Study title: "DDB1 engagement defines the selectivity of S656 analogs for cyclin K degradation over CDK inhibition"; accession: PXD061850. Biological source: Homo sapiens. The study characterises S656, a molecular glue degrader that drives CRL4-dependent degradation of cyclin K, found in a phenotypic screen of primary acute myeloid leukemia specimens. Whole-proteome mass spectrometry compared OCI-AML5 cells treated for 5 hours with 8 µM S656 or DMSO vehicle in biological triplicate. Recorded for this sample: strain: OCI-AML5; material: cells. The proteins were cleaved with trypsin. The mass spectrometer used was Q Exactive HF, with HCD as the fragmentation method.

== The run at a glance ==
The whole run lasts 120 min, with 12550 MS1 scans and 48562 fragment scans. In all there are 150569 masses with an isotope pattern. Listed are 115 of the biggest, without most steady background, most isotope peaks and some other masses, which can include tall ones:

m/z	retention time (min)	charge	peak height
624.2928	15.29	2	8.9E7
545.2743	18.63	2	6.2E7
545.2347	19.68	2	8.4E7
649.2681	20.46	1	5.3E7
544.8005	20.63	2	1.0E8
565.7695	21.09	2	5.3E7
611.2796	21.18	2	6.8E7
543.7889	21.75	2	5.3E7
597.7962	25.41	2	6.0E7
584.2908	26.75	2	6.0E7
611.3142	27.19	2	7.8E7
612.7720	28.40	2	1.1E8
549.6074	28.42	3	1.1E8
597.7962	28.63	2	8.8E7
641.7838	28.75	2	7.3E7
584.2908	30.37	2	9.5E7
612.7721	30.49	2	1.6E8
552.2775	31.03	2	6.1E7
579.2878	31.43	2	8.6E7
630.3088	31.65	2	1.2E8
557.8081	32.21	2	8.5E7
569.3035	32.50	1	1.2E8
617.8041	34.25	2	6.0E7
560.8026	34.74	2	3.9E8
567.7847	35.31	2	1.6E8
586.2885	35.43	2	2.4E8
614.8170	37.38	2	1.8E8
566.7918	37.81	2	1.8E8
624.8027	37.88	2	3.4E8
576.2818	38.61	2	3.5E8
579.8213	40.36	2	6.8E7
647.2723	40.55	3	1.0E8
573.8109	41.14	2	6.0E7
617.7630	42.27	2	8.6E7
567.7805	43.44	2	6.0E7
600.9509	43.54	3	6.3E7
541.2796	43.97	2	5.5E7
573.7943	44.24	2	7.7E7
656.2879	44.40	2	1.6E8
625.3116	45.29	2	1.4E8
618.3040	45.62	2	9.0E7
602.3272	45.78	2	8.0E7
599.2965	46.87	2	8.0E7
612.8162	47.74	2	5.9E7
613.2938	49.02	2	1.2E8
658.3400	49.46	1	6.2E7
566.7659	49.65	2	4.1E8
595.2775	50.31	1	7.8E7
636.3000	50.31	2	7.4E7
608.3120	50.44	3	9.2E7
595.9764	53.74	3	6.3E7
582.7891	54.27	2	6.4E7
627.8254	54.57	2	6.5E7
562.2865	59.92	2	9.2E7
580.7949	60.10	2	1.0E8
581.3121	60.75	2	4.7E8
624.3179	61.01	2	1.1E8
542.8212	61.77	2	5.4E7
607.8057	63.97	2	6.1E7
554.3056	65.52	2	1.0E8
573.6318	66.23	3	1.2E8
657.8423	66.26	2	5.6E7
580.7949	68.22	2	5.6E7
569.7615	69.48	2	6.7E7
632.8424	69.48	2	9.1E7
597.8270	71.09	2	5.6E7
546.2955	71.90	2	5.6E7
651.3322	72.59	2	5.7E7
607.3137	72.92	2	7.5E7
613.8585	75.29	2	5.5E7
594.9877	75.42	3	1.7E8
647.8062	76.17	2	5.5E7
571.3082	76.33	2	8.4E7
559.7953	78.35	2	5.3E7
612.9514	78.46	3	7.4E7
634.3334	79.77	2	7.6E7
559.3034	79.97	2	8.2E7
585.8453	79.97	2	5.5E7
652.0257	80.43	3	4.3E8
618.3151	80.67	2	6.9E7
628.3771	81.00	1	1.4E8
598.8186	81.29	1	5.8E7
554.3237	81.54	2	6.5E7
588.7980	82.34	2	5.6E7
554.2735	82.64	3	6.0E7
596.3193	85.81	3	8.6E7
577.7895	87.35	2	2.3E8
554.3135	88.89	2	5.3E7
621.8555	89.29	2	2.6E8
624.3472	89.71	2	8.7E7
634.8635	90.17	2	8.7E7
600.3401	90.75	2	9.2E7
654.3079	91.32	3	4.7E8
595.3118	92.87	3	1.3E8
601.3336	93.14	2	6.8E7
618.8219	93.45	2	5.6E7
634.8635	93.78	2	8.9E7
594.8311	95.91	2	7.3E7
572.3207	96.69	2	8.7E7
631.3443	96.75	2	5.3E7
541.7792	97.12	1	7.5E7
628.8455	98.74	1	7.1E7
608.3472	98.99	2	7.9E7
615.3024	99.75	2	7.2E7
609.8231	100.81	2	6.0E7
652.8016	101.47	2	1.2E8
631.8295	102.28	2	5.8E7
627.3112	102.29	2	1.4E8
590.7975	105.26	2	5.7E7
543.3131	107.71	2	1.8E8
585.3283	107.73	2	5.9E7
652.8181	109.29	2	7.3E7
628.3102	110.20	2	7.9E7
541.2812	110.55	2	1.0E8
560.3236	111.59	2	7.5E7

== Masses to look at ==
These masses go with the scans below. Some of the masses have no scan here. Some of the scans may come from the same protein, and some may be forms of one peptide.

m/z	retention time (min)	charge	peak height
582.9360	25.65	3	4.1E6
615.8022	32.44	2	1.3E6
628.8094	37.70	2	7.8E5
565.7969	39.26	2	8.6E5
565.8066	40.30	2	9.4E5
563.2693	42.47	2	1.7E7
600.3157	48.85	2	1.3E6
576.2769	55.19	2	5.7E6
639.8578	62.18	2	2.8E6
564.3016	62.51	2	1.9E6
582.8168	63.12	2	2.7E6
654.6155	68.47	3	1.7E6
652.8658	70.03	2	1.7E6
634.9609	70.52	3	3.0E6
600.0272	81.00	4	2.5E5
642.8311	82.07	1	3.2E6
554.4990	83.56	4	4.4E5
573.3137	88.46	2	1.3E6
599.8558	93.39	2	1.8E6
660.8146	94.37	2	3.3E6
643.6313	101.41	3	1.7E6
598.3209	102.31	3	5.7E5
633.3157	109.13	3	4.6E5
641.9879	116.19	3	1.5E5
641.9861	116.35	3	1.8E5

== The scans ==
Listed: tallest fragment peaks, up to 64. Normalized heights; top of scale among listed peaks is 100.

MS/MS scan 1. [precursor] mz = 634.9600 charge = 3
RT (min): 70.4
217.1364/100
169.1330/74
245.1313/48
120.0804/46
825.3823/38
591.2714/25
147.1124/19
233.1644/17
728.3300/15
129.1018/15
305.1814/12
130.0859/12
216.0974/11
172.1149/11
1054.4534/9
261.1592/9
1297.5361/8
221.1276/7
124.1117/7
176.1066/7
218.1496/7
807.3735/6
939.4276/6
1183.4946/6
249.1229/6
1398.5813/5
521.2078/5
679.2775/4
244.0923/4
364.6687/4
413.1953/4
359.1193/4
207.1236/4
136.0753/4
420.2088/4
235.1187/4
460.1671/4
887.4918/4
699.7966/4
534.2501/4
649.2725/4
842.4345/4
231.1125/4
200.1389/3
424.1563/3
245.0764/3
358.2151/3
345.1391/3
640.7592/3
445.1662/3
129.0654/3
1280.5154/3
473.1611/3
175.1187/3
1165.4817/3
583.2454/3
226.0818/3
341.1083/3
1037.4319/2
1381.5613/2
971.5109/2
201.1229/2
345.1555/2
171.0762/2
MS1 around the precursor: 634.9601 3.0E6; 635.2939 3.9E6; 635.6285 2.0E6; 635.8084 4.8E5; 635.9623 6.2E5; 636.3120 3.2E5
Proposed peptides:
#1 IMLFTNEDNPHGNDSAK | 0.99
Fragment assignments: Imm-F = 120.0804, y1-H2O = 129.1018, y1-NH3 = 130.0859, y1 = 147.1124, y2-H2O = 200.1389, y2-NH3 = 201.1229, internal PH-CO = 207.1236, internal TN = 216.0974, a2 = 217.1364, y2 = 218.1496, internal FT-CO = 221.1276, internal NE-H2O = 226.0818, internal FT-H2O = 231.1125, internal LF-CO = 233.1644, internal PH = 235.1187, internal NE = 244.0923, internal ED = 245.0764, b2 = 245.1313, internal FT = 249.1229, internal LF = 261.1592, y3 = 305.1814, internal NED-H2O = 341.1083, internal TNE = 345.1391, b3 = 358.2151, internal NED = 359.1193, y7(2+) = 364.6687, y8(2+) = 413.1953, y4 = 420.2088, internal HGND = 424.1563, internal TNED = 460.1671, internal NEDN = 473.1611, internal PHGND = 521.2078, y5 = 534.2501, y11-H2O(2+) = 583.2454, y6 = 591.2714, y12-NH3(2+) = 640.7592, y12(2+) = 649.2725, y13(2+) = 699.7966, y7 = 728.3300, y8-H2O = 807.3735, y8 = 825.3823, y9 = 939.4276, y10-NH3 = 1037.4319, y10 = 1054.4534, y11-H2O = 1165.4817, y11 = 1183.4946, y12-NH3 = 1280.5154, y12 = 1297.5361, y13-NH3 = 1381.5613, y13 = 1398.5813

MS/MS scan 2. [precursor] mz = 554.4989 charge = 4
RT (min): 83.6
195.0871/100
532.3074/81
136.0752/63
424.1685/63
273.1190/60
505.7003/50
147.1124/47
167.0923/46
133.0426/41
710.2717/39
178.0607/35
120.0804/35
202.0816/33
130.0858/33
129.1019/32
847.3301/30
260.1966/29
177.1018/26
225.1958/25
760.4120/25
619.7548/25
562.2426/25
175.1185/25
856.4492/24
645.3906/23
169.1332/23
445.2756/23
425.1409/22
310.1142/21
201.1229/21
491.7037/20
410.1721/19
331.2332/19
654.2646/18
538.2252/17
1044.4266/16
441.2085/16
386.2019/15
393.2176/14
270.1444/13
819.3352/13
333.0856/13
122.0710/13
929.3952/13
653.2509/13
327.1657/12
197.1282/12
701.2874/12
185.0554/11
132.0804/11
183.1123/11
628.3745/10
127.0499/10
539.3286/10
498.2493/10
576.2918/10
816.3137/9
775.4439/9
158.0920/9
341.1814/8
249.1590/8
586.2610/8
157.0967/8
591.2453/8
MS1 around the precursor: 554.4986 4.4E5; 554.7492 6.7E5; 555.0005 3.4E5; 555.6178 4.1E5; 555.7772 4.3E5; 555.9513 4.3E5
Proposed peptides:
#1 GHDDLGDHYLDC(cam)GDLSNALK | 0.99
Fragment assignments: y1-H2O = 129.1019, y1-NH3 = 130.0858, Imm-C(cam) = 133.0426, Imm-Y = 136.0752, y1 = 147.1124, a2 = 167.0923, internal LS-H2O = 183.1123, b2 = 195.0871, internal LS = 201.1229, internal SN = 202.0816, y2 = 260.1966, internal SNA = 273.1190, b3 = 310.1142, y3 = 331.2332, internal DC(cam)G = 333.0856, internal LSNA = 386.2019, b8(2+) = 424.1685, b4 = 425.1409, y4 = 445.2756, b9(2+) = 505.7003, y5 = 532.3074, b5 = 538.2252, b10(2+) = 562.2426, b11(2+) = 619.7548, y6 = 645.3906, b7 = 710.2717, y7 = 760.4120, a8 = 819.3352, b8 = 847.3301

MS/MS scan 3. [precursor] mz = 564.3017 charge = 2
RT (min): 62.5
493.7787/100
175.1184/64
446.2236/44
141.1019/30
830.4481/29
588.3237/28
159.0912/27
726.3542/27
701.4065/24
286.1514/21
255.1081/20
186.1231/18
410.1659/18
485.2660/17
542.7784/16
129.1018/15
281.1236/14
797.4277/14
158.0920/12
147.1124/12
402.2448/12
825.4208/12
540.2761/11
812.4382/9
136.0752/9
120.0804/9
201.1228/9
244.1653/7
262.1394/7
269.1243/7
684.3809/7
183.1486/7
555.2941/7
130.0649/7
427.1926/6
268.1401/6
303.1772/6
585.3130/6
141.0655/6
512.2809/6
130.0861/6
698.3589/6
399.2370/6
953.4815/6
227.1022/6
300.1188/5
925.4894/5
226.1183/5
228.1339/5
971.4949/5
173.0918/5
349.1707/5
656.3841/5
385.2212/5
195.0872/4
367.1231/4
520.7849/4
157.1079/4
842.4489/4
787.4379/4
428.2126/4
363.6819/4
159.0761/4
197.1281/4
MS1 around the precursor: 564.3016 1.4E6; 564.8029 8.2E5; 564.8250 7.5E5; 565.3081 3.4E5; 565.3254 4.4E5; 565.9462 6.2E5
Proposed peptides:
#1 (+26)-DRELWVQR | 0.85
#2 anything else | 0.15
Fragment assignments: y1-H2O = 157.1079, y1-NH3 = 158.0920, Imm-W = 159.0912, y1 = 175.1184, internal VQ = 228.1339, b2-NH3 = 281.1236, y2-NH3 = 286.1514, y2 = 303.1772, b5(2+) = 363.6819, y3-NH3 = 385.2212, internal REL = 399.2370, y3 = 402.2448, b3-NH3 = 410.1659, b3 = 427.1926, y7-NH3(2+) = 485.2660, y7(2+) = 493.7787, a4 = 512.2809, b4 = 540.2761, p-H2O(2+) = 555.2941, internal RELW = 585.3130, y4 = 588.3237, y5-NH3 = 684.3809, a5 = 698.3589, y5 = 701.4065, b5 = 726.3542, a6 = 797.4277, y6-H2O = 812.4382, b6 = 825.4208, y6 = 830.4481, a7 = 925.4894, b7 = 953.4815

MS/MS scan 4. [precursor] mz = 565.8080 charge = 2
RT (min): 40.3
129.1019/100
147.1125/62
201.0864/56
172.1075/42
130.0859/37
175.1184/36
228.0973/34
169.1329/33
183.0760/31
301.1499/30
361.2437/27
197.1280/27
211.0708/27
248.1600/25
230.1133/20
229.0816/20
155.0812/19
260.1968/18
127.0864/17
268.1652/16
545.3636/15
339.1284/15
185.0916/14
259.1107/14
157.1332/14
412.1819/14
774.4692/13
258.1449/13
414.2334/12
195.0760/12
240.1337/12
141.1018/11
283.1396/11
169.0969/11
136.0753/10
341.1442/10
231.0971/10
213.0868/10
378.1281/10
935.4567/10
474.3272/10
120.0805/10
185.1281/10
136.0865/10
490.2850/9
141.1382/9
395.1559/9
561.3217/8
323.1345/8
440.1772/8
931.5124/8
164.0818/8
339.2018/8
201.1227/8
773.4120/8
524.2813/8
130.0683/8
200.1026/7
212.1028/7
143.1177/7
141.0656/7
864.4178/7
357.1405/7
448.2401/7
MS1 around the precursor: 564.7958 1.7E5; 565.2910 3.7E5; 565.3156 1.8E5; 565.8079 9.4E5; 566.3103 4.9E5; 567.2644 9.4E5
Proposed peptides:
#1 (+26)-DSQTQAILTK | 0.85
#2 anything else | 0.15
Fragment assignments: y1-H2O = 129.1019, y1-NH3 = 130.0859, y1 = 147.1125, a2 = 201.0864, b2-H2O = 211.0708, b2 = 229.0816, y2 = 248.1600, internal TQA-H2O = 283.1396, internal TQA = 301.1499, b3-H2O = 339.1284, b3 = 357.1405, y3 = 361.2437, internal TQAI = 414.2334, b4-H2O = 440.1772, y4 = 474.3272, y5 = 545.3636, y7 = 774.4692

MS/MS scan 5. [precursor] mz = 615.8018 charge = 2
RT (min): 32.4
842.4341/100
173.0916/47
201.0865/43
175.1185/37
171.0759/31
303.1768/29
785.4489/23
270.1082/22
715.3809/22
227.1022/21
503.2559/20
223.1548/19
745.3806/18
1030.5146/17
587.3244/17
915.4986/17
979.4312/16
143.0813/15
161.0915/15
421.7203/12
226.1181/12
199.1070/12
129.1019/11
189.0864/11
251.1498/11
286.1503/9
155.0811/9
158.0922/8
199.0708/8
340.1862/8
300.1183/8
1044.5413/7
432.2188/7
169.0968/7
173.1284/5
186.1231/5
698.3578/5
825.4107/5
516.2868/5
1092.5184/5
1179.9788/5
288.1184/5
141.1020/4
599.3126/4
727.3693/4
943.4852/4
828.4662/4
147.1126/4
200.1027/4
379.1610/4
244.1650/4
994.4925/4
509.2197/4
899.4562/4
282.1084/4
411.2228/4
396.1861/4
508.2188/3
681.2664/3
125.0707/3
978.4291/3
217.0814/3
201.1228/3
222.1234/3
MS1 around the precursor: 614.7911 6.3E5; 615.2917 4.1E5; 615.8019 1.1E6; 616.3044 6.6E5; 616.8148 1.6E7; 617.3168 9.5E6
Proposed peptides:
#1 AESTPEIAEQR | 0.99
Fragment assignments: y1-NH3 = 158.0922, internal ST-CO = 161.0915, internal ST-H2O = 171.0759, a2 = 173.0916, y1 = 175.1185, internal ST = 189.0864, internal ES-H2O = 199.0708, internal TP = 199.1070, b2 = 201.0865, internal ES = 217.0814, internal PE = 227.1022, b3-H2O = 270.1082, y2-NH3 = 286.1503, b3 = 288.1184, y2 = 303.1768, internal PEI = 340.1862, internal PEIA = 411.2228, y7(2+) = 421.7203, y3 = 432.2188, y4 = 503.2559, y5-NH3 = 599.3126, y6-H2O = 727.3693, y6 = 745.3806, y7-NH3 = 825.4107, y7 = 842.4341, y8 = 943.4852, y9 = 1030.5146

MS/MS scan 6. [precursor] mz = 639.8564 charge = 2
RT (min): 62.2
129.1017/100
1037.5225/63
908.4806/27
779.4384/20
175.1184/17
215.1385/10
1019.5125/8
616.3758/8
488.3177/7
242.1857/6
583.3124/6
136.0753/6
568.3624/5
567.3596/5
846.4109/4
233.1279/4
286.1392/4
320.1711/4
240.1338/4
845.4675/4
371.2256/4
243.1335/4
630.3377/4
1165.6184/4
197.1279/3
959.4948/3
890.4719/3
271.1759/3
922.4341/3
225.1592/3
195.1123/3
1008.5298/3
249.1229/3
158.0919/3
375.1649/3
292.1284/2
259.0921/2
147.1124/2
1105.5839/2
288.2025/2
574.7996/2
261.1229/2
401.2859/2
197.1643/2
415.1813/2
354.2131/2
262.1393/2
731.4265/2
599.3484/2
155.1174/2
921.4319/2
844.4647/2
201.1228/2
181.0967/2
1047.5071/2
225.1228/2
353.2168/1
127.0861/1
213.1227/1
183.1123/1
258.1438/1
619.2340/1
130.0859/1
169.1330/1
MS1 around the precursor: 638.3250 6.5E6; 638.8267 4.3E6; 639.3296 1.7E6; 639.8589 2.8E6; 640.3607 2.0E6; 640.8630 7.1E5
Proposed peptides:
#1 LKEEYQSLIR | 0.99
Fragment assignments: Imm-Y = 136.0753, y1-NH3 = 158.0919, y1 = 175.1184, internal SL-H2O = 183.1123, internal SL = 201.1228, b2-NH3 = 225.1592, internal KE-H2O = 240.1338, b2 = 242.1857, internal KE = 258.1438, internal EE = 259.0921, y2-NH3 = 271.1759, y2 = 288.2025, internal YQ = 292.1284, b3-H2O = 353.2168, b3 = 371.2256, y3 = 401.2859, y4 = 488.3177, y9-NH3(2+) = 574.7996, y9(2+) = 583.3124, y5-NH3 = 599.3484, y5 = 616.3758, y6 = 779.4384, y7-H2O = 890.4719, y7 = 908.4806, y8-H2O = 1019.5125, y8 = 1037.5225, y9 = 1165.6184

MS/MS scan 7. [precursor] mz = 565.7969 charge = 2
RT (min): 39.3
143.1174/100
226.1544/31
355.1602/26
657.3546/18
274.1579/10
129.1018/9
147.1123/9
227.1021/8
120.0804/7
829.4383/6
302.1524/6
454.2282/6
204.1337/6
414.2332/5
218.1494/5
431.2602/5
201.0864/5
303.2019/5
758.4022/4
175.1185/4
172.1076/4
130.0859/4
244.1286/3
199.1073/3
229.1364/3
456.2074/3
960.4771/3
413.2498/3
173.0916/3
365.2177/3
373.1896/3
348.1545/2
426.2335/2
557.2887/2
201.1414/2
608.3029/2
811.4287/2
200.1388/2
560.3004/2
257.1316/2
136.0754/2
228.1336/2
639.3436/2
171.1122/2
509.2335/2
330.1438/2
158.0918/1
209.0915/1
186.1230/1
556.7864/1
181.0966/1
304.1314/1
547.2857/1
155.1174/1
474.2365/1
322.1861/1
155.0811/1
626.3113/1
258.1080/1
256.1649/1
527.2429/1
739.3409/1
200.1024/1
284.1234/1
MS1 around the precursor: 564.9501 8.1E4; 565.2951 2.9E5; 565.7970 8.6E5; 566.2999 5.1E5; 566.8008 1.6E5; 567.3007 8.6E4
Proposed peptides:
#1 (cam)-IMATPEQVGK | 0.90
Fragment assignments: y1-H2O = 129.1018, y1-NH3 = 130.0859, a1 = 143.1174, y1 = 147.1123, internal AT-H2O = 155.0811, b1 = 171.1122, internal AT = 173.0916, internal TP-H2O = 181.0966, y2-H2O = 186.1230, internal TP = 199.1073, internal QV-CO = 200.1388, y2 = 204.1337, internal PE-H2O = 209.0915, internal PE = 227.1021, internal QV = 228.1336, internal EQ = 258.1080, a2 = 274.1579, b2 = 302.1524, y3 = 303.2019, internal MAT = 304.1314, internal PEQ = 355.1602, b3 = 373.1896, y4-H2O = 413.2498, y4-NH3 = 414.2332, y4 = 431.2602, internal PEQV = 454.2282, internal TPEQ = 456.2074, b4 = 474.2365, p-H2O(2+) = 556.7864, y5 = 560.3004, y6-H2O = 639.3436, y6 = 657.3546, y7 = 758.4022, y8-H2O = 811.4287, y8 = 829.4383, y9 = 960.4771

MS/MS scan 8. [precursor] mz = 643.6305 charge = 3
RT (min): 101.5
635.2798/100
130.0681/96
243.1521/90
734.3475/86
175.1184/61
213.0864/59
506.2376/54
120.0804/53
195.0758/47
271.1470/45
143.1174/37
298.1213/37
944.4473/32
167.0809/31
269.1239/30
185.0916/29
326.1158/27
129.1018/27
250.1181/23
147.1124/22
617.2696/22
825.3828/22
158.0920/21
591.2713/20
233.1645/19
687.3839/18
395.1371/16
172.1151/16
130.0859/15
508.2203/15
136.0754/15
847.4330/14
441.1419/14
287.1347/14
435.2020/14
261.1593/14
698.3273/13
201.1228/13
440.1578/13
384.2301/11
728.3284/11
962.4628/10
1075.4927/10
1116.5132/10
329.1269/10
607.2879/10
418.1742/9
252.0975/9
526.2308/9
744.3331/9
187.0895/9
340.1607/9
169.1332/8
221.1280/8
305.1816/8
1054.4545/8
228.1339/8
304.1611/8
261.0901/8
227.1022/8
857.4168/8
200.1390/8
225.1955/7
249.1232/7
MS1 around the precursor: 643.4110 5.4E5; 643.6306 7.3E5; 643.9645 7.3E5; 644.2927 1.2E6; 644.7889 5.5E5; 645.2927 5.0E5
Relative to scan 1, the neutral mass is about 26.01 Da heavier. Shared peaks include that scan's y1, y3, y6, y7, y8 and y10. Shifted by that mass: scan 1's b2 to 271.1470, b3 to 384.2301.
Proposed peptides:
#1 (+26)-IMLFTNEDNPHGNDSAK | 0.85
#2 anything else | 0.15
Fragment assignments: Imm-F = 120.0804, y1-H2O = 129.1018, y1-NH3 = 130.0859, y1 = 147.1124, y2-H2O = 200.1390, y2-NH3 = 201.1228, a2 = 243.1521, b2 = 271.1470, y6-H2O(2+) = 287.1347, y3 = 305.1816, b3 = 384.2301, y6 = 591.2713, y7 = 728.3284, y8 = 825.3828, b7-H2O = 857.4168, y10 = 1054.4545

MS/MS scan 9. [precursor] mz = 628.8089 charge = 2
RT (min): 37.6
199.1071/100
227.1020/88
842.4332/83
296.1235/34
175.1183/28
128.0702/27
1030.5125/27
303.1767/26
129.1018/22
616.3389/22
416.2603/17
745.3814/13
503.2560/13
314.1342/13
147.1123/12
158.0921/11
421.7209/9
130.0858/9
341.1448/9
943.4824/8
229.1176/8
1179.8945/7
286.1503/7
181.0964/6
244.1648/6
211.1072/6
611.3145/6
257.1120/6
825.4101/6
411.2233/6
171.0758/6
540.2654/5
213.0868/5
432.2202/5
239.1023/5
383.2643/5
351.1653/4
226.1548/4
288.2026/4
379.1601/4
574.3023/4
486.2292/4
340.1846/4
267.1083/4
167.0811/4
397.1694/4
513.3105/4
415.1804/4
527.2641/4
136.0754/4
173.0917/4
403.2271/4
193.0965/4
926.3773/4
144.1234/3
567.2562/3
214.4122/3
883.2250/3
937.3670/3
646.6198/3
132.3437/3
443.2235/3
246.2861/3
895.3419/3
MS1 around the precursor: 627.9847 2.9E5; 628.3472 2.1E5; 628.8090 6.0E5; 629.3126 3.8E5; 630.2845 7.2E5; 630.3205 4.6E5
Against scan 5, the neutral mass is about 26.01 Da heavier. The peaks in common include that scan's y2, y3, y4, y6, y7, y7(2+), y8 and y9. Shifted by that mass: scan 5's b2 to 227.1020, b3 to 314.1342.
Proposed peptides:
#1 (+26)-AESTPEIAEQR | 0.85
#2 anything else | 0.15
Fragment assignments: y1-NH3 = 158.0921, y1 = 175.1183, a2 = 199.1071, b2 = 227.1020, y2-NH3 = 286.1503, b3-H2O = 296.1235, y2 = 303.1767, b3 = 314.1342, internal PEI = 340.1846, b4-H2O = 397.1694, internal PEIA = 411.2233, b4 = 415.1804, y7(2+) = 421.7209, y3 = 432.2202, y4-NH3 = 486.2292, y4 = 503.2560, internal PEIAE = 540.2654, y5 = 616.3389, y6 = 745.3814, y7 = 842.4332, y8 = 943.4824, y9 = 1030.5125

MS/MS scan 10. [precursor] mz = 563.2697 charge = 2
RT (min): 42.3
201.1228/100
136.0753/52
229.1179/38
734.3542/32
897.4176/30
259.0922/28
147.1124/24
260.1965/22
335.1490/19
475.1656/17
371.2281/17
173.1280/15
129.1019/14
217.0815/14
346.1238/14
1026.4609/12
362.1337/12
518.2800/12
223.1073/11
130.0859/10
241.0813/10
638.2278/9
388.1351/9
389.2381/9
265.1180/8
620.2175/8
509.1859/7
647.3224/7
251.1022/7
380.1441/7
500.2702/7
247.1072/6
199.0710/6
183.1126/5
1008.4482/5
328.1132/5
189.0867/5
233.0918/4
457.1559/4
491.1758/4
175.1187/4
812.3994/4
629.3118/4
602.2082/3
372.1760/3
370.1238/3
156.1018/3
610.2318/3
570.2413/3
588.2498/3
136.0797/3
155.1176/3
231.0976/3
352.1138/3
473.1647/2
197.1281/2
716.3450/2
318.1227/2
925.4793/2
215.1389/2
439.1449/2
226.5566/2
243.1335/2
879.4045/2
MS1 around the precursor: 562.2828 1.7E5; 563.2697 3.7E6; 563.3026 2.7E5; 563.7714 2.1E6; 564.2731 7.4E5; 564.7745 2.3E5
Proposed peptides:
#1 VEYSEEELK | 0.99
Fragment assignments: y1-H2O = 129.1019, y1-NH3 = 130.0859, Imm-Y = 136.0753, y1 = 147.1124, internal SE-CO = 189.0867, internal SE-H2O = 199.0710, a2 = 201.1228, internal EL-CO = 215.1389, internal SE = 217.0815, internal YS-CO = 223.1073, b2 = 229.1179, internal EE-CO = 231.0976, internal YS-H2O = 233.0918, internal EE-H2O = 241.0813, internal EL = 243.1335, internal YS = 251.1022, internal EE = 259.0922, y2 = 260.1965, internal SEE-H2O = 328.1132, internal SEE = 346.1238, internal EYS-H2O = 362.1337, internal EEE-H2O = 370.1238, y3-H2O = 371.2281, internal EEL = 372.1760, internal EYS = 380.1441, internal EEE = 388.1351, y3 = 389.2381, internal SEEE = 475.1656, y4-H2O = 500.2702, internal EYSE = 509.1859, y4 = 518.2800, y5-H2O = 629.3118, y5 = 647.3224, y6-H2O = 716.3450, y6 = 734.3542, y7-H2O = 879.4045, y7 = 897.4176, y8-H2O = 1008.4482, y8 = 1026.4609

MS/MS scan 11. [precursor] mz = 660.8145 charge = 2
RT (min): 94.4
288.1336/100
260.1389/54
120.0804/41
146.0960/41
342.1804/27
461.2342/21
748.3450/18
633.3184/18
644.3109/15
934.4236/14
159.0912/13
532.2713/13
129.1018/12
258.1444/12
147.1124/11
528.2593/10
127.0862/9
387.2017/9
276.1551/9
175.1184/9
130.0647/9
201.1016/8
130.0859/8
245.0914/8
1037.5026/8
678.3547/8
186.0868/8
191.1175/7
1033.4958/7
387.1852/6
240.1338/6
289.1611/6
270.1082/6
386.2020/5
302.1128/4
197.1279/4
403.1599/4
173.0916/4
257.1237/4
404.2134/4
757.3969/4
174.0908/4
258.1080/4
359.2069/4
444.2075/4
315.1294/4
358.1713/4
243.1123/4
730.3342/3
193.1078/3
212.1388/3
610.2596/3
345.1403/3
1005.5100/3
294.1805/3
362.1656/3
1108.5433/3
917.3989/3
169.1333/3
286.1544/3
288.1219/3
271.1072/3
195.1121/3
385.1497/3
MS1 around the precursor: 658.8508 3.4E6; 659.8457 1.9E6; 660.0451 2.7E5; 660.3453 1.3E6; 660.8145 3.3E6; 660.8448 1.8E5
Proposed peptides:
#1 (+26)-FNVWDTAGQEK | 0.85
#2 anything else | 0.15
Fragment assignments: Imm-F = 120.0804, y1-H2O = 129.1018, y1-NH3 = 130.0859, a1 = 146.0960, y1 = 147.1124, Imm-W = 159.0912, internal TA = 173.0916, b1 = 174.0908, internal GQ = 186.0868, internal AGQ = 257.1237, internal QE = 258.1080, y2-H2O = 258.1444, a2 = 260.1389, b2-NH3 = 271.1072, y2 = 276.1551, internal VW = 286.1544, b2 = 288.1336, internal WD = 302.1128, internal GQE = 315.1294, internal DTAG = 345.1403, internal TAGQ = 358.1713, a3 = 359.2069, internal WDT-H2O = 385.1497, y3-H2O = 386.2020, y3-NH3 = 387.1852, b3 = 387.2017, internal WDT = 403.1599, y3 = 404.2134, y4-NH3 = 444.2075, y4 = 461.2342, y5 = 532.2713, y6 = 633.3184, y7-H2O = 730.3342, y7 = 748.3450, y8 = 934.4236, y9 = 1033.4958

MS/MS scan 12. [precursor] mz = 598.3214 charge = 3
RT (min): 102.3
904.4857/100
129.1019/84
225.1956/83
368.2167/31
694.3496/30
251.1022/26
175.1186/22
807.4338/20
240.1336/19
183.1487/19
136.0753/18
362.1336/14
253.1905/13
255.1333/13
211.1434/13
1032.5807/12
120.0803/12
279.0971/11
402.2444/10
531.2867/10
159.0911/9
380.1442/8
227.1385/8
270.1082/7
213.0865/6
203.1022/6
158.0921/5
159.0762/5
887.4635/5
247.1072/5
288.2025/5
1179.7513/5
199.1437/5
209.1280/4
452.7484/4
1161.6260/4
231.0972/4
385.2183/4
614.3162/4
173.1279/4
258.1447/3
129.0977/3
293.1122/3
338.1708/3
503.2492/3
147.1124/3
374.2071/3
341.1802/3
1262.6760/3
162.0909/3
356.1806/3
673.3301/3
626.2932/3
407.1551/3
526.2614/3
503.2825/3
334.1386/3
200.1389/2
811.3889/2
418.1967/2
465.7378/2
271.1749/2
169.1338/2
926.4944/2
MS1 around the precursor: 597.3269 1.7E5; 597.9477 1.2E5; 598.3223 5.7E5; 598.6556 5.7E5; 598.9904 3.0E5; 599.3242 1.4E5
Proposed peptides:
#1 (+26)-LLDYTEKPLYENLR | 0.90
Fragment assignments: Imm-Y = 136.0753, y1-NH3 = 158.0921, y1 = 175.1186, internal PL-CO = 183.1487, internal TE-CO = 203.1022, internal PL = 211.1434, internal TE-H2O = 213.0865, a2 = 225.1956, internal TE = 231.0972, internal EK-H2O = 240.1336, internal DY-CO = 251.1022, b2 = 253.1905, internal EK = 258.1447, y2-NH3 = 271.1749, internal DY = 279.0971, y2 = 288.2025, internal YE = 293.1122, internal DYT-H2O = 362.1336, b3 = 368.2167, internal PLY = 374.2071, internal DYT = 380.1442, y3-NH3 = 385.2183, y3 = 402.2444, internal YEN = 407.1551, y7(2+) = 452.7484, internal PLYE = 503.2492, b5-H2O = 614.3162, y5 = 694.3496, y6 = 807.4338, y7-NH3 = 887.4635, y7 = 904.4857, y8 = 1032.5807, y9 = 1161.6260

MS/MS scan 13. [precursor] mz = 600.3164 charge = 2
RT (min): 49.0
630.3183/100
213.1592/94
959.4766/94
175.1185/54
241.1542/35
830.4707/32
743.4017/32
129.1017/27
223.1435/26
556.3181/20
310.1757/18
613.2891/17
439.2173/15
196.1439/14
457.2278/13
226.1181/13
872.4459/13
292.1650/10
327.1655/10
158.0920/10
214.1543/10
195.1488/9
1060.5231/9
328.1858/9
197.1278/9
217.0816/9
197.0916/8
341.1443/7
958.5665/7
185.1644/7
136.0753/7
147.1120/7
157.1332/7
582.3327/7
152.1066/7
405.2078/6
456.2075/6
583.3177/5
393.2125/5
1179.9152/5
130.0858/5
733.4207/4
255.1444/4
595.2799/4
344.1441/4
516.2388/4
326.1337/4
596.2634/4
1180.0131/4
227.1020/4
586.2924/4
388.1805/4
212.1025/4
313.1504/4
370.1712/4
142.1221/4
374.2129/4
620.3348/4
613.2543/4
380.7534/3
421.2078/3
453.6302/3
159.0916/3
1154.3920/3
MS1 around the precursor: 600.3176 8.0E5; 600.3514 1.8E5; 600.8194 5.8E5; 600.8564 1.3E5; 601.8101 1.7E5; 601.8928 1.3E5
Proposed peptides:
#1 (+26)-ITSEIPQTER | 0.90
Fragment assignments: y1-NH3 = 158.0920, y1 = 175.1185, a2 = 213.1592, internal SE = 217.0816, b2-H2O = 223.1435, internal PQ = 226.1181, b2 = 241.1542, b3-H2O = 310.1757, internal PQT = 327.1655, b3 = 328.1858, y3-NH3 = 388.1805, y3 = 405.2078, b4-H2O = 439.2173, internal PQTE = 456.2075, b4 = 457.2278, y4-NH3 = 516.2388, y5-NH3 = 613.2891, y5 = 630.3183, y6 = 743.4017, y7 = 872.4459, y8 = 959.4766, y9 = 1060.5231

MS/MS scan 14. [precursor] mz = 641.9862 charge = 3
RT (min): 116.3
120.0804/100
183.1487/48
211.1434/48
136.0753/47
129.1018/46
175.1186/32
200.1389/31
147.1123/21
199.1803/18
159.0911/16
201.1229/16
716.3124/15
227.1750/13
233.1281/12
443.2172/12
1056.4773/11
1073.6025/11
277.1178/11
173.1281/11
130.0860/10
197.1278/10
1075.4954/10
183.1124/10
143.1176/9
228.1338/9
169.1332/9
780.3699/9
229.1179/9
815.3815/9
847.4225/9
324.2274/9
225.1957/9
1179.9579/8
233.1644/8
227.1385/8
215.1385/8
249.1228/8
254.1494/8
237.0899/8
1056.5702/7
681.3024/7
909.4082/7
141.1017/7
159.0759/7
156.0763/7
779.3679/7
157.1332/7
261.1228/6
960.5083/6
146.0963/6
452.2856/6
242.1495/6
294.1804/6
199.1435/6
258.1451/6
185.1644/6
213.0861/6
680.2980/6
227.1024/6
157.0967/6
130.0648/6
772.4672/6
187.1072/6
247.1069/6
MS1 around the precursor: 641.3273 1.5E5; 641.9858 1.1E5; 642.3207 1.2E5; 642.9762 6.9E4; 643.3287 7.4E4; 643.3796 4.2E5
Proposed peptides:
#1 (+26)-ALIQYFSPYVSADMHR | 0.85
#2 anything else | 0.15
Fragment assignments: Imm-F = 120.0804, Imm-Y = 136.0753, y1 = 175.1186, a2 = 183.1487, b2 = 211.1434, internal VSA = 258.1451, b3 = 324.2274, y3 = 443.2172, b4 = 452.2856, y6 = 716.3124, y7 = 815.3815, y9 = 1075.4954

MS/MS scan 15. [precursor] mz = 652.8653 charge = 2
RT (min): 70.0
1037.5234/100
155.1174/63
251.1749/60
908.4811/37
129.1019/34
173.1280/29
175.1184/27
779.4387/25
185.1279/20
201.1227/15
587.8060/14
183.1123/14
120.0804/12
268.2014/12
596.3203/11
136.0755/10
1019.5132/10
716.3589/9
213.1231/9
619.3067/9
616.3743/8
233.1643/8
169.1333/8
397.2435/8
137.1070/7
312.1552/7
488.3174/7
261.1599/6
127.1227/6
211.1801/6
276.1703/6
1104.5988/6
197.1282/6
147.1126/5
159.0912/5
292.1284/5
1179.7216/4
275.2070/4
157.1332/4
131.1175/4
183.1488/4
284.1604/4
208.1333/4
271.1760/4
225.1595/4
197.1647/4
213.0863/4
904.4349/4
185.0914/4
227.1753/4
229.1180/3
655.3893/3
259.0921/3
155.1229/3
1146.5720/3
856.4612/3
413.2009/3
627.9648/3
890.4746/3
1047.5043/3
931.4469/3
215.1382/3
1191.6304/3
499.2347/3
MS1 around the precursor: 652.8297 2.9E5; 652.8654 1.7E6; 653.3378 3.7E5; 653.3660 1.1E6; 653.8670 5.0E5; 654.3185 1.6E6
Proposed peptides: unknown

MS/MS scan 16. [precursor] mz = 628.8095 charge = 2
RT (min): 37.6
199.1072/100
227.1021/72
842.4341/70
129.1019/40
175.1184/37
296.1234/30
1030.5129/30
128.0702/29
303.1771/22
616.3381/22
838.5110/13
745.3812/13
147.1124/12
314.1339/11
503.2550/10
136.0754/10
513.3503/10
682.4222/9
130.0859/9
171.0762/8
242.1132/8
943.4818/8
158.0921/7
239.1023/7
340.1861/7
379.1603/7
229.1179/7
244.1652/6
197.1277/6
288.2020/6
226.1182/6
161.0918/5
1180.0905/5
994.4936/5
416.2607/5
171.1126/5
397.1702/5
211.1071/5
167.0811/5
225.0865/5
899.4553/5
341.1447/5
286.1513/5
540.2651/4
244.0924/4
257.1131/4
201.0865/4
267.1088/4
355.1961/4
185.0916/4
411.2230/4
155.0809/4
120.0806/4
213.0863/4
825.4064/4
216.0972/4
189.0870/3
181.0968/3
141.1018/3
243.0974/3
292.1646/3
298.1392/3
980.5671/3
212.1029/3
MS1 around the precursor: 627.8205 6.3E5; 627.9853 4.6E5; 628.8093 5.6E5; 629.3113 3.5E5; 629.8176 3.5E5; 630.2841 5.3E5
The same precursor as scan 9 and at about the same time. The peaks in common include that scan's y1, y2, y4, y5, y6, y7, y8 and y9.
Proposed peptides:
#1 (+26)-AESTPEIAEQR | 0.80
#2 anything else | 0.20
Fragment assignments: y1-NH3 = 158.0921, internal ST-CO = 161.0918, internal ST-H2O = 171.0762, y1 = 175.1184, internal ST = 189.0870, a2 = 199.1072, internal AE = 201.0865, b2 = 227.1021, y2-NH3 = 286.1513, b3-H2O = 296.1234, y2 = 303.1771, b3 = 314.1339, internal PEI = 340.1861, b4-H2O = 397.1702, internal PEIA = 411.2230, y4 = 503.2550, internal PEIAE = 540.2651, y5 = 616.3381, y6 = 745.3812, y7 = 842.4341, y8 = 943.4818, y9 = 1030.5129

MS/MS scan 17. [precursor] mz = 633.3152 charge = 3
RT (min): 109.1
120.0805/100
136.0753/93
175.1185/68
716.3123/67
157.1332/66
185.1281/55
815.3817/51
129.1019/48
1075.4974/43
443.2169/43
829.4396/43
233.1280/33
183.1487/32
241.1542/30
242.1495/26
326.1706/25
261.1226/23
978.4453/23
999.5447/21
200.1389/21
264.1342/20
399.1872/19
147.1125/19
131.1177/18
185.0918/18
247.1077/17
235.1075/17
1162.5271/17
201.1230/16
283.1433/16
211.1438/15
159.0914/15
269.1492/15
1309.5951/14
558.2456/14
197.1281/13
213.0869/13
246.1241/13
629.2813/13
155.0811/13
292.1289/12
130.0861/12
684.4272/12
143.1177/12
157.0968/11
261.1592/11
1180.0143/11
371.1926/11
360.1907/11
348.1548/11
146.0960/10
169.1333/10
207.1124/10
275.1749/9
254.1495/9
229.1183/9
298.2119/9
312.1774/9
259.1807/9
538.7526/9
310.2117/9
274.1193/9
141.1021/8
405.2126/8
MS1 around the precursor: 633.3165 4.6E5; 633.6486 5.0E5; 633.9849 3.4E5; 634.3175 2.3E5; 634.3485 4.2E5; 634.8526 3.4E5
Compared with scan 14, the neutral mass is about 26.01 Da lighter. The peaks in common include scan 14's y1, y3, y6, y7 and y9. Shifted by that mass: scan 14's b2 to 185.1281, b3 to 298.2119.
Proposed peptides:
#1 ALIQYFSPYVSADMHR | 0.99
Fragment assignments: Imm-F = 120.0805, Imm-Y = 136.0753, internal SP-CO = 157.0968, a2 = 157.1332, y1 = 175.1185, internal SP = 185.0918, b2 = 185.1281, internal FS-CO = 207.1124, internal PY-CO = 233.1280, internal FS = 235.1075, internal IQ = 242.1495, internal PY = 261.1226, internal QY-CO = 264.1342, internal QY = 292.1289, b3 = 298.2119, y2 = 312.1774, internal SPY = 348.1548, internal PYV = 360.1907, y7-H2O(2+) = 399.1872, internal IQY = 405.2126, y3 = 443.2169, y4 = 558.2456, y5 = 629.2813, y6 = 716.3123, y7 = 815.3817, y8 = 978.4453, y9 = 1075.4974, y10 = 1162.5271, y11 = 1309.5951

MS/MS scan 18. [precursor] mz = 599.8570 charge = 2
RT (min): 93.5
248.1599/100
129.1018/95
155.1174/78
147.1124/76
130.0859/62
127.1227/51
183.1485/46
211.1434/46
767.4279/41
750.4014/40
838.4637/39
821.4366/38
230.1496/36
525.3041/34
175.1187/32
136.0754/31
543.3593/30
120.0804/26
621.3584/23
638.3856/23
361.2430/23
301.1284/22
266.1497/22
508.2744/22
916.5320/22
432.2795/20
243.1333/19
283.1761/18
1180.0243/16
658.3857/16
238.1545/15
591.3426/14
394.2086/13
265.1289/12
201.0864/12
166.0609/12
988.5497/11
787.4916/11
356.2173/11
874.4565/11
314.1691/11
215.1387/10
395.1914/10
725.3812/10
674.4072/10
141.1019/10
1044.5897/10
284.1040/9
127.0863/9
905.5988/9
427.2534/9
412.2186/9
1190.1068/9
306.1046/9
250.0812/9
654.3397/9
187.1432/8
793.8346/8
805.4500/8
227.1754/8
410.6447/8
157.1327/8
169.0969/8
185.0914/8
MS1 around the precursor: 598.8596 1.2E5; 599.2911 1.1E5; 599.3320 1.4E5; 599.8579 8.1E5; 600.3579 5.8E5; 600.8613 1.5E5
Proposed peptides:
#1 (+26)-KQELLEALTK | 0.90
Fragment assignments: a1 = 127.1227, y1-H2O = 129.1018, y1-NH3 = 130.0859, y1 = 147.1124, b1 = 155.1174, internal LT-CO = 187.1432, internal EA = 201.0864, internal LT = 215.1387, internal LL = 227.1754, y2-H2O = 230.1496, internal EL = 243.1333, y2 = 248.1599, b2-NH3 = 266.1497, b2 = 283.1761, internal LEA = 314.1691, internal ELL = 356.2173, y3 = 361.2430, b3-H2O = 394.2086, b3-NH3 = 395.1914, b3 = 412.2186, internal LLEA = 427.2534, y4 = 432.2795, b4-NH3 = 508.2744, b4 = 525.3041, p-NH3(2+) = 591.3426, b5-NH3 = 621.3584, b5 = 638.3856, y6 = 674.4072, b6-NH3 = 750.4014, b6 = 767.4279, y7 = 787.4916, b7-NH3 = 821.4366, b7 = 838.4637, y8 = 916.5320, y9 = 1044.5897

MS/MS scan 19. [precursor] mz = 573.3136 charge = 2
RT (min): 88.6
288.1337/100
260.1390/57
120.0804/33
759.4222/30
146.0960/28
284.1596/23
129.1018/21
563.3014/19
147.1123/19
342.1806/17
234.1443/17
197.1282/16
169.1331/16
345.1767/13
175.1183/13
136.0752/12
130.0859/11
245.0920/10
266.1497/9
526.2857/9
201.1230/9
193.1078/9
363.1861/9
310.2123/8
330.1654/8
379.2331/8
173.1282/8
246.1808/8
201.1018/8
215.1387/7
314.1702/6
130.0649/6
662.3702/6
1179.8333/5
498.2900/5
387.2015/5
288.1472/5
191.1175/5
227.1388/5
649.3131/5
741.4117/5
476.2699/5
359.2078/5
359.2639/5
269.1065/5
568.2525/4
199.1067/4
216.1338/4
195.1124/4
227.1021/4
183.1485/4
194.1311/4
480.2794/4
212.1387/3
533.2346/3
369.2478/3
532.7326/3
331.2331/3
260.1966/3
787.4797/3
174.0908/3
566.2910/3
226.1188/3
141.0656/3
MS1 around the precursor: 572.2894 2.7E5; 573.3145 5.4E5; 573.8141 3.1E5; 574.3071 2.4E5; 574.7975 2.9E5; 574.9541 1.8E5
Proposed peptides:
#1 (+26)-FNVPVSLESK | 0.90
Fragment assignments: Imm-F = 120.0804, y1-H2O = 129.1018, y1-NH3 = 130.0859, a1 = 146.0960, y1 = 147.1123, internal VP-CO = 169.1331, internal SL-CO = 173.1282, b1 = 174.0908, internal VP = 197.1282, internal SL = 201.1230, y2-H2O = 216.1338, y2 = 234.1443, a2 = 260.1390, internal PVS-H2O = 266.1497, internal PVS = 284.1596, b2 = 288.1337, internal SLE = 330.1654, y3-H2O = 345.1767, a3 = 359.2078, y3 = 363.1861, b3 = 387.2015, y4 = 476.2699, internal PVSLE = 526.2857, y5 = 563.3014, b5-NH3 = 566.2910, y6 = 662.3702, y7-H2O = 741.4117, y7 = 759.4222

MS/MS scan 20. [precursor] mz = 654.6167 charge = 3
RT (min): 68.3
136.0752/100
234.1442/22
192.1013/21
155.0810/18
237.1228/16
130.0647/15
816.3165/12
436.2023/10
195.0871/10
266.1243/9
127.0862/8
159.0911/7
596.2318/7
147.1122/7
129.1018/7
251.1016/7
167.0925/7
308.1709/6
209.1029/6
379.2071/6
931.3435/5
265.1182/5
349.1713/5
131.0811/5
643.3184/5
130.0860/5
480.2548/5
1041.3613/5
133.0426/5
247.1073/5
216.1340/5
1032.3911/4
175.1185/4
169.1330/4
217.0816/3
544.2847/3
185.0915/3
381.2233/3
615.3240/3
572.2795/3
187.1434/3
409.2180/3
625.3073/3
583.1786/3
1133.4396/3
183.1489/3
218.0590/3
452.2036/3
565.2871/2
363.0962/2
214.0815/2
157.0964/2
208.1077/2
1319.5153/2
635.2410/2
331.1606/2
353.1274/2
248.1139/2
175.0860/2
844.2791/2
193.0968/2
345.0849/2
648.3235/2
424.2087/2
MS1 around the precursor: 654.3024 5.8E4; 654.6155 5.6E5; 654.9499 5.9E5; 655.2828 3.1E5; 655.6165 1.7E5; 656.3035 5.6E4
Proposed peptides:
#1 YTIGHAWTTDYGC(cam)SDSK | 0.99
Fragment assignments: y1-H2O = 129.1018, y1-NH3 = 130.0860, Imm-C(cam) = 133.0426, Imm-Y = 136.0752, y1 = 147.1122, Imm-W = 159.0911, internal GH-CO = 167.0925, internal GH = 195.0871, internal HA = 209.1029, y2-H2O = 216.1340, internal TD = 217.0816, internal GC(cam) = 218.0590, y2 = 234.1442, a2 = 237.1228, b2-H2O = 247.1073, b2 = 265.1182, internal GHA = 266.1243, internal IGH = 308.1709, y3-H2O = 331.1606, internal C(cam)SD-H2O = 345.0849, y3 = 349.1713, internal C(cam)SD = 363.0962, internal IGHA = 379.2071, internal TIGH = 409.2180, y4 = 436.2023, internal GHAW = 452.2036, a5 = 544.2847, b5 = 572.2795, y5 = 596.2318, a6 = 615.3240, b6-H2O = 625.3073, y6-H2O = 635.2410, b6 = 643.3184, y7 = 816.3165, y8 = 931.3435, y9 = 1032.3911, y10 = 1133.4396, y11 = 1319.5153

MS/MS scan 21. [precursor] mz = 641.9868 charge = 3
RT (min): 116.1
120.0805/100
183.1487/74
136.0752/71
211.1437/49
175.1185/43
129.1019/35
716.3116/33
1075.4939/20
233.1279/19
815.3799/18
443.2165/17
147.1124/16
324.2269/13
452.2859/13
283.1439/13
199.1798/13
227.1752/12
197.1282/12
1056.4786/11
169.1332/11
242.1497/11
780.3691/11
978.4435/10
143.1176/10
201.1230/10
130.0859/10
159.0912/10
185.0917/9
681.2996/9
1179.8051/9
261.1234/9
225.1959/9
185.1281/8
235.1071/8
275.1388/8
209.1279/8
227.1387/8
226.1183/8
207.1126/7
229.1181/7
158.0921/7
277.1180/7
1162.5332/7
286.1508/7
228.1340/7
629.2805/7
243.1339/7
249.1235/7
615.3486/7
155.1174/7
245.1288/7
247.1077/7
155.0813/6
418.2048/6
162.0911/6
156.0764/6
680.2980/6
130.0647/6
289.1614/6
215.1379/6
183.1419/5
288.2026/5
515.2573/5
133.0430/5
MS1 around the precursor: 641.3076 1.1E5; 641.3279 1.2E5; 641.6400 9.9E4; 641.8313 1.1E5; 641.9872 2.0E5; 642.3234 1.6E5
Same precursor as scan 14 and at about the same time. Recurring here: that scan's b2, b3, b4, y1, y3, y6, y7 and y9.
Proposed peptides:
#1 (+26)-ALIQYFSPYVSADMHR | 0.85
#2 anything else | 0.15
Fragment assignments: Imm-F = 120.0805, Imm-Y = 136.0752, y1-NH3 = 158.0921, y1 = 175.1185, a2 = 183.1487, internal SP = 185.0917, internal LI-CO = 199.1798, internal FS-CO = 207.1126, b2 = 211.1437, internal LI = 227.1752, internal PY-CO = 233.1279, internal FS = 235.1071, internal IQ = 242.1497, internal PY = 261.1234, b3 = 324.2269, y3 = 443.2165, b4 = 452.2859, b5 = 615.3486, y5 = 629.2805, y6 = 716.3116, y7 = 815.3799, y8 = 978.4435, y9 = 1075.4939, y10 = 1162.5332

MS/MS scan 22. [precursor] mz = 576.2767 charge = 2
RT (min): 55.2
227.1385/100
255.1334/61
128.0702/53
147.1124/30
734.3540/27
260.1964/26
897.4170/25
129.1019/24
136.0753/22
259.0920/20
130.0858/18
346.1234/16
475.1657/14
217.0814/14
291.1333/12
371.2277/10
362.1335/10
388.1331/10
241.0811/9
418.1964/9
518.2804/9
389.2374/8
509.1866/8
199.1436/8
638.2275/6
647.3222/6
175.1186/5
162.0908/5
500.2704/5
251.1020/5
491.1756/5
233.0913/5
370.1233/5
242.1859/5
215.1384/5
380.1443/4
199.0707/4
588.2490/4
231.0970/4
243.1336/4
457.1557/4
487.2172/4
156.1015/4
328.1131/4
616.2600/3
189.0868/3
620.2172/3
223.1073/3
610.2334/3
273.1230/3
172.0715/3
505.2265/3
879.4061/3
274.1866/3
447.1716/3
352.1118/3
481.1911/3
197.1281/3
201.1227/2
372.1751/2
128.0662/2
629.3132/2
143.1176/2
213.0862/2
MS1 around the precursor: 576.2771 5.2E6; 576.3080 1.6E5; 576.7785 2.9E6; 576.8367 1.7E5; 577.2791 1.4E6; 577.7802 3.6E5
Compared with scan 10, this peptide measures about 26.01 Da heavier. The peaks in common include that scan's y1, y2, y3, y4, y5, y6 and y7. Moved by the same mass: scan 10's b2 to 255.1334.
Proposed peptides:
#1 (+26)-VEYSEEELK | 0.90
Fragment assignments: y1-H2O = 129.1019, y1-NH3 = 130.0858, Imm-Y = 136.0753, y1 = 147.1124, internal SE-CO = 189.0868, internal SE-H2O = 199.0707, internal EL-CO = 215.1384, internal SE = 217.0814, internal YS-CO = 223.1073, a2 = 227.1385, internal EE-CO = 231.0970, internal YS-H2O = 233.0913, internal EE-H2O = 241.0811, y2-H2O = 242.1859, internal EL = 243.1336, internal YS = 251.1020, b2 = 255.1334, internal EE = 259.0920, y2 = 260.1964, internal SEE-H2O = 328.1131, internal SEE = 346.1234, internal EYS-H2O = 362.1335, internal EEE-H2O = 370.1233, y3-H2O = 371.2277, internal EEL = 372.1751, internal EYS = 380.1443, internal EEE = 388.1331, y3 = 389.2374, b3 = 418.1964, internal SEEE = 475.1657, b4-H2O = 487.2172, y4-H2O = 500.2704, b4 = 505.2265, internal EYSE = 509.1866, y4 = 518.2804, b5-H2O = 616.2600, y5-H2O = 629.3132, y5 = 647.3222, y6 = 734.3540, y7-H2O = 879.4061, y7 = 897.4170

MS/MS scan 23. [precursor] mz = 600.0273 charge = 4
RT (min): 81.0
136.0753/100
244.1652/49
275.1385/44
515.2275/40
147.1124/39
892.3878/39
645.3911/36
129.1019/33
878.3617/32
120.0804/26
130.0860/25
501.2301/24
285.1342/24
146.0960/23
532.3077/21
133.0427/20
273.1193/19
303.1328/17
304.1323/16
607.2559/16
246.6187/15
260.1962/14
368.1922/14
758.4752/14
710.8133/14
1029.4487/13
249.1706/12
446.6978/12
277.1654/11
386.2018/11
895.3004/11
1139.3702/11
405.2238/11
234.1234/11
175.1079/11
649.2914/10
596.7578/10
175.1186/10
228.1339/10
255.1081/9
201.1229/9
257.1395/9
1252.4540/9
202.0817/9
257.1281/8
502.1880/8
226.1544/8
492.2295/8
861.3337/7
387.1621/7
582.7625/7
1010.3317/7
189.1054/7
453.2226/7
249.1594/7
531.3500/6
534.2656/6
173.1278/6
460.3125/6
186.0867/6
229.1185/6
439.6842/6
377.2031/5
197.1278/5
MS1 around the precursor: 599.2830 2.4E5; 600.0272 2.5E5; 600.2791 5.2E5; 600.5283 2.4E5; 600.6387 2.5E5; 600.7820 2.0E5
Relative to scan 2, this peptide measures about 182.11 Da heavier. The peaks in common include that scan's y1, y2, y5 and y6. Shifted by that mass: that scan's b2 to 377.2031 (b3 here), b3 to 492.2295 (b4 here), b4 to 607.2559 (b5 here), b7 to 892.3878 (b8 here), b8 to 1029.4487 (b9 here).
Proposed peptides:
#1 (+26)-RGHDDLGDHYLDC(cam)GDLSNALK | 0.80
#2 anything else | 0.20
Fragment assignments: y1-H2O = 129.1019, y1-NH3 = 130.0860, Imm-C(cam) = 133.0427, Imm-Y = 136.0753, y1 = 147.1124, internal LS-CO = 173.1278, internal NA = 186.0867, b3(2+) = 189.1054, internal LS = 201.1229, internal SN = 202.0817, internal DL = 229.1185, b4(2+) = 246.6187, internal SNA-H2O = 255.1081, y2 = 260.1962, internal SNA = 273.1193, b5(2+) = 304.1323, b3 = 377.2031, internal LSNA = 386.2018, b8(2+) = 446.6978, b4 = 492.2295, b9(2+) = 515.2275, y5 = 532.3077, b10(2+) = 596.7578, b5 = 607.2559, y6 = 645.3911, b12(2+) = 710.8133, b8 = 892.3878, b9 = 1029.4487

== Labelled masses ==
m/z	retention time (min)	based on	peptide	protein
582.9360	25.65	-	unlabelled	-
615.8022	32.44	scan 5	AESTPEIAEQR	GPS1
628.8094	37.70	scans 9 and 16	(+26)-AESTPEIAEQR	GPS1
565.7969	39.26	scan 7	(cam)-IMATPEQVGK	XRCC6
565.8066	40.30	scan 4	(+26)-DSQTQAILTK	GPS1
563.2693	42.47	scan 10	VEYSEEELK	XRCC6
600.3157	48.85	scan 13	(+26)-ITSEIPQTER	SARNP
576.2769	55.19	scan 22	(+26)-VEYSEEELK	XRCC6
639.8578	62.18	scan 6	LKEEYQSLIR	UFC1
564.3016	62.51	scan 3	(+26)-DRELWVQR	UFC1
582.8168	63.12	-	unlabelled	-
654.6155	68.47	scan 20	YTIGHAWTTDYGC(cam)SDSK	PREP
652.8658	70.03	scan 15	unlabelled	-
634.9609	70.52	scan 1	IMLFTNEDNPHGNDSAK	XRCC6
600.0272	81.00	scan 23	(+26)-RGHDDLGDHYLDC(cam)GDLSNALK (uncertain)	GPS1, if the peptide is right
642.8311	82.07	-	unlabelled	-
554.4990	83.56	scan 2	GHDDLGDHYLDC(cam)GDLSNALK	GPS1
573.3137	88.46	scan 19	(+26)-FNVPVSLESK	SARNP
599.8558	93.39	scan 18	(+26)-KQELLEALTK	XRCC6
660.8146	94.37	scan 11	(+26)-FNVWDTAGQEK	RAN
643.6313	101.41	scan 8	(+26)-IMLFTNEDNPHGNDSAK	XRCC6
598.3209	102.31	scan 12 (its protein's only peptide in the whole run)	(+26)-LLDYTEKPLYENLR	VRK1 (rests on one peptide)
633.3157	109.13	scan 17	ALIQYFSPYVSADMHR	GPS1
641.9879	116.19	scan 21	(+26)-ALIQYFSPYVSADMHR	GPS1
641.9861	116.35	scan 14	(+26)-ALIQYFSPYVSADMHR	GPS1

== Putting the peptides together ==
- Scans 1, 7, 8, 10, 18 and 22: 4 peptides of X-ray repair cross-complementing protein 6 (XRCC6, P12956). These scans cover residues 166-182, 452-461, 557-565 and 596-605 of its 609 residues.
- Scans 2, 4, 5, 9, 14, 17 and 21: 4 peptides of COP9 signalosome complex subunit 1 (GPS1, Q13098). These scans cover residues 164-183, 225-235, 239-248 and 373-388 of its 491 residues. Scans 16 and 23 may belong here too.
- Scans 3 and 6: 2 peptides of Ubiquitin-fold modifier-conjugating enzyme 1 (UFC1, Q9Y3C8). These scans cover residues 24-41 of its 167 residues.
- Scans 13 and 19: 2 peptides of SAP domain-containing ribonucleoprotein (SARNP, P82979). These scans cover residues 93-102 and 110-119 of its 210 residues.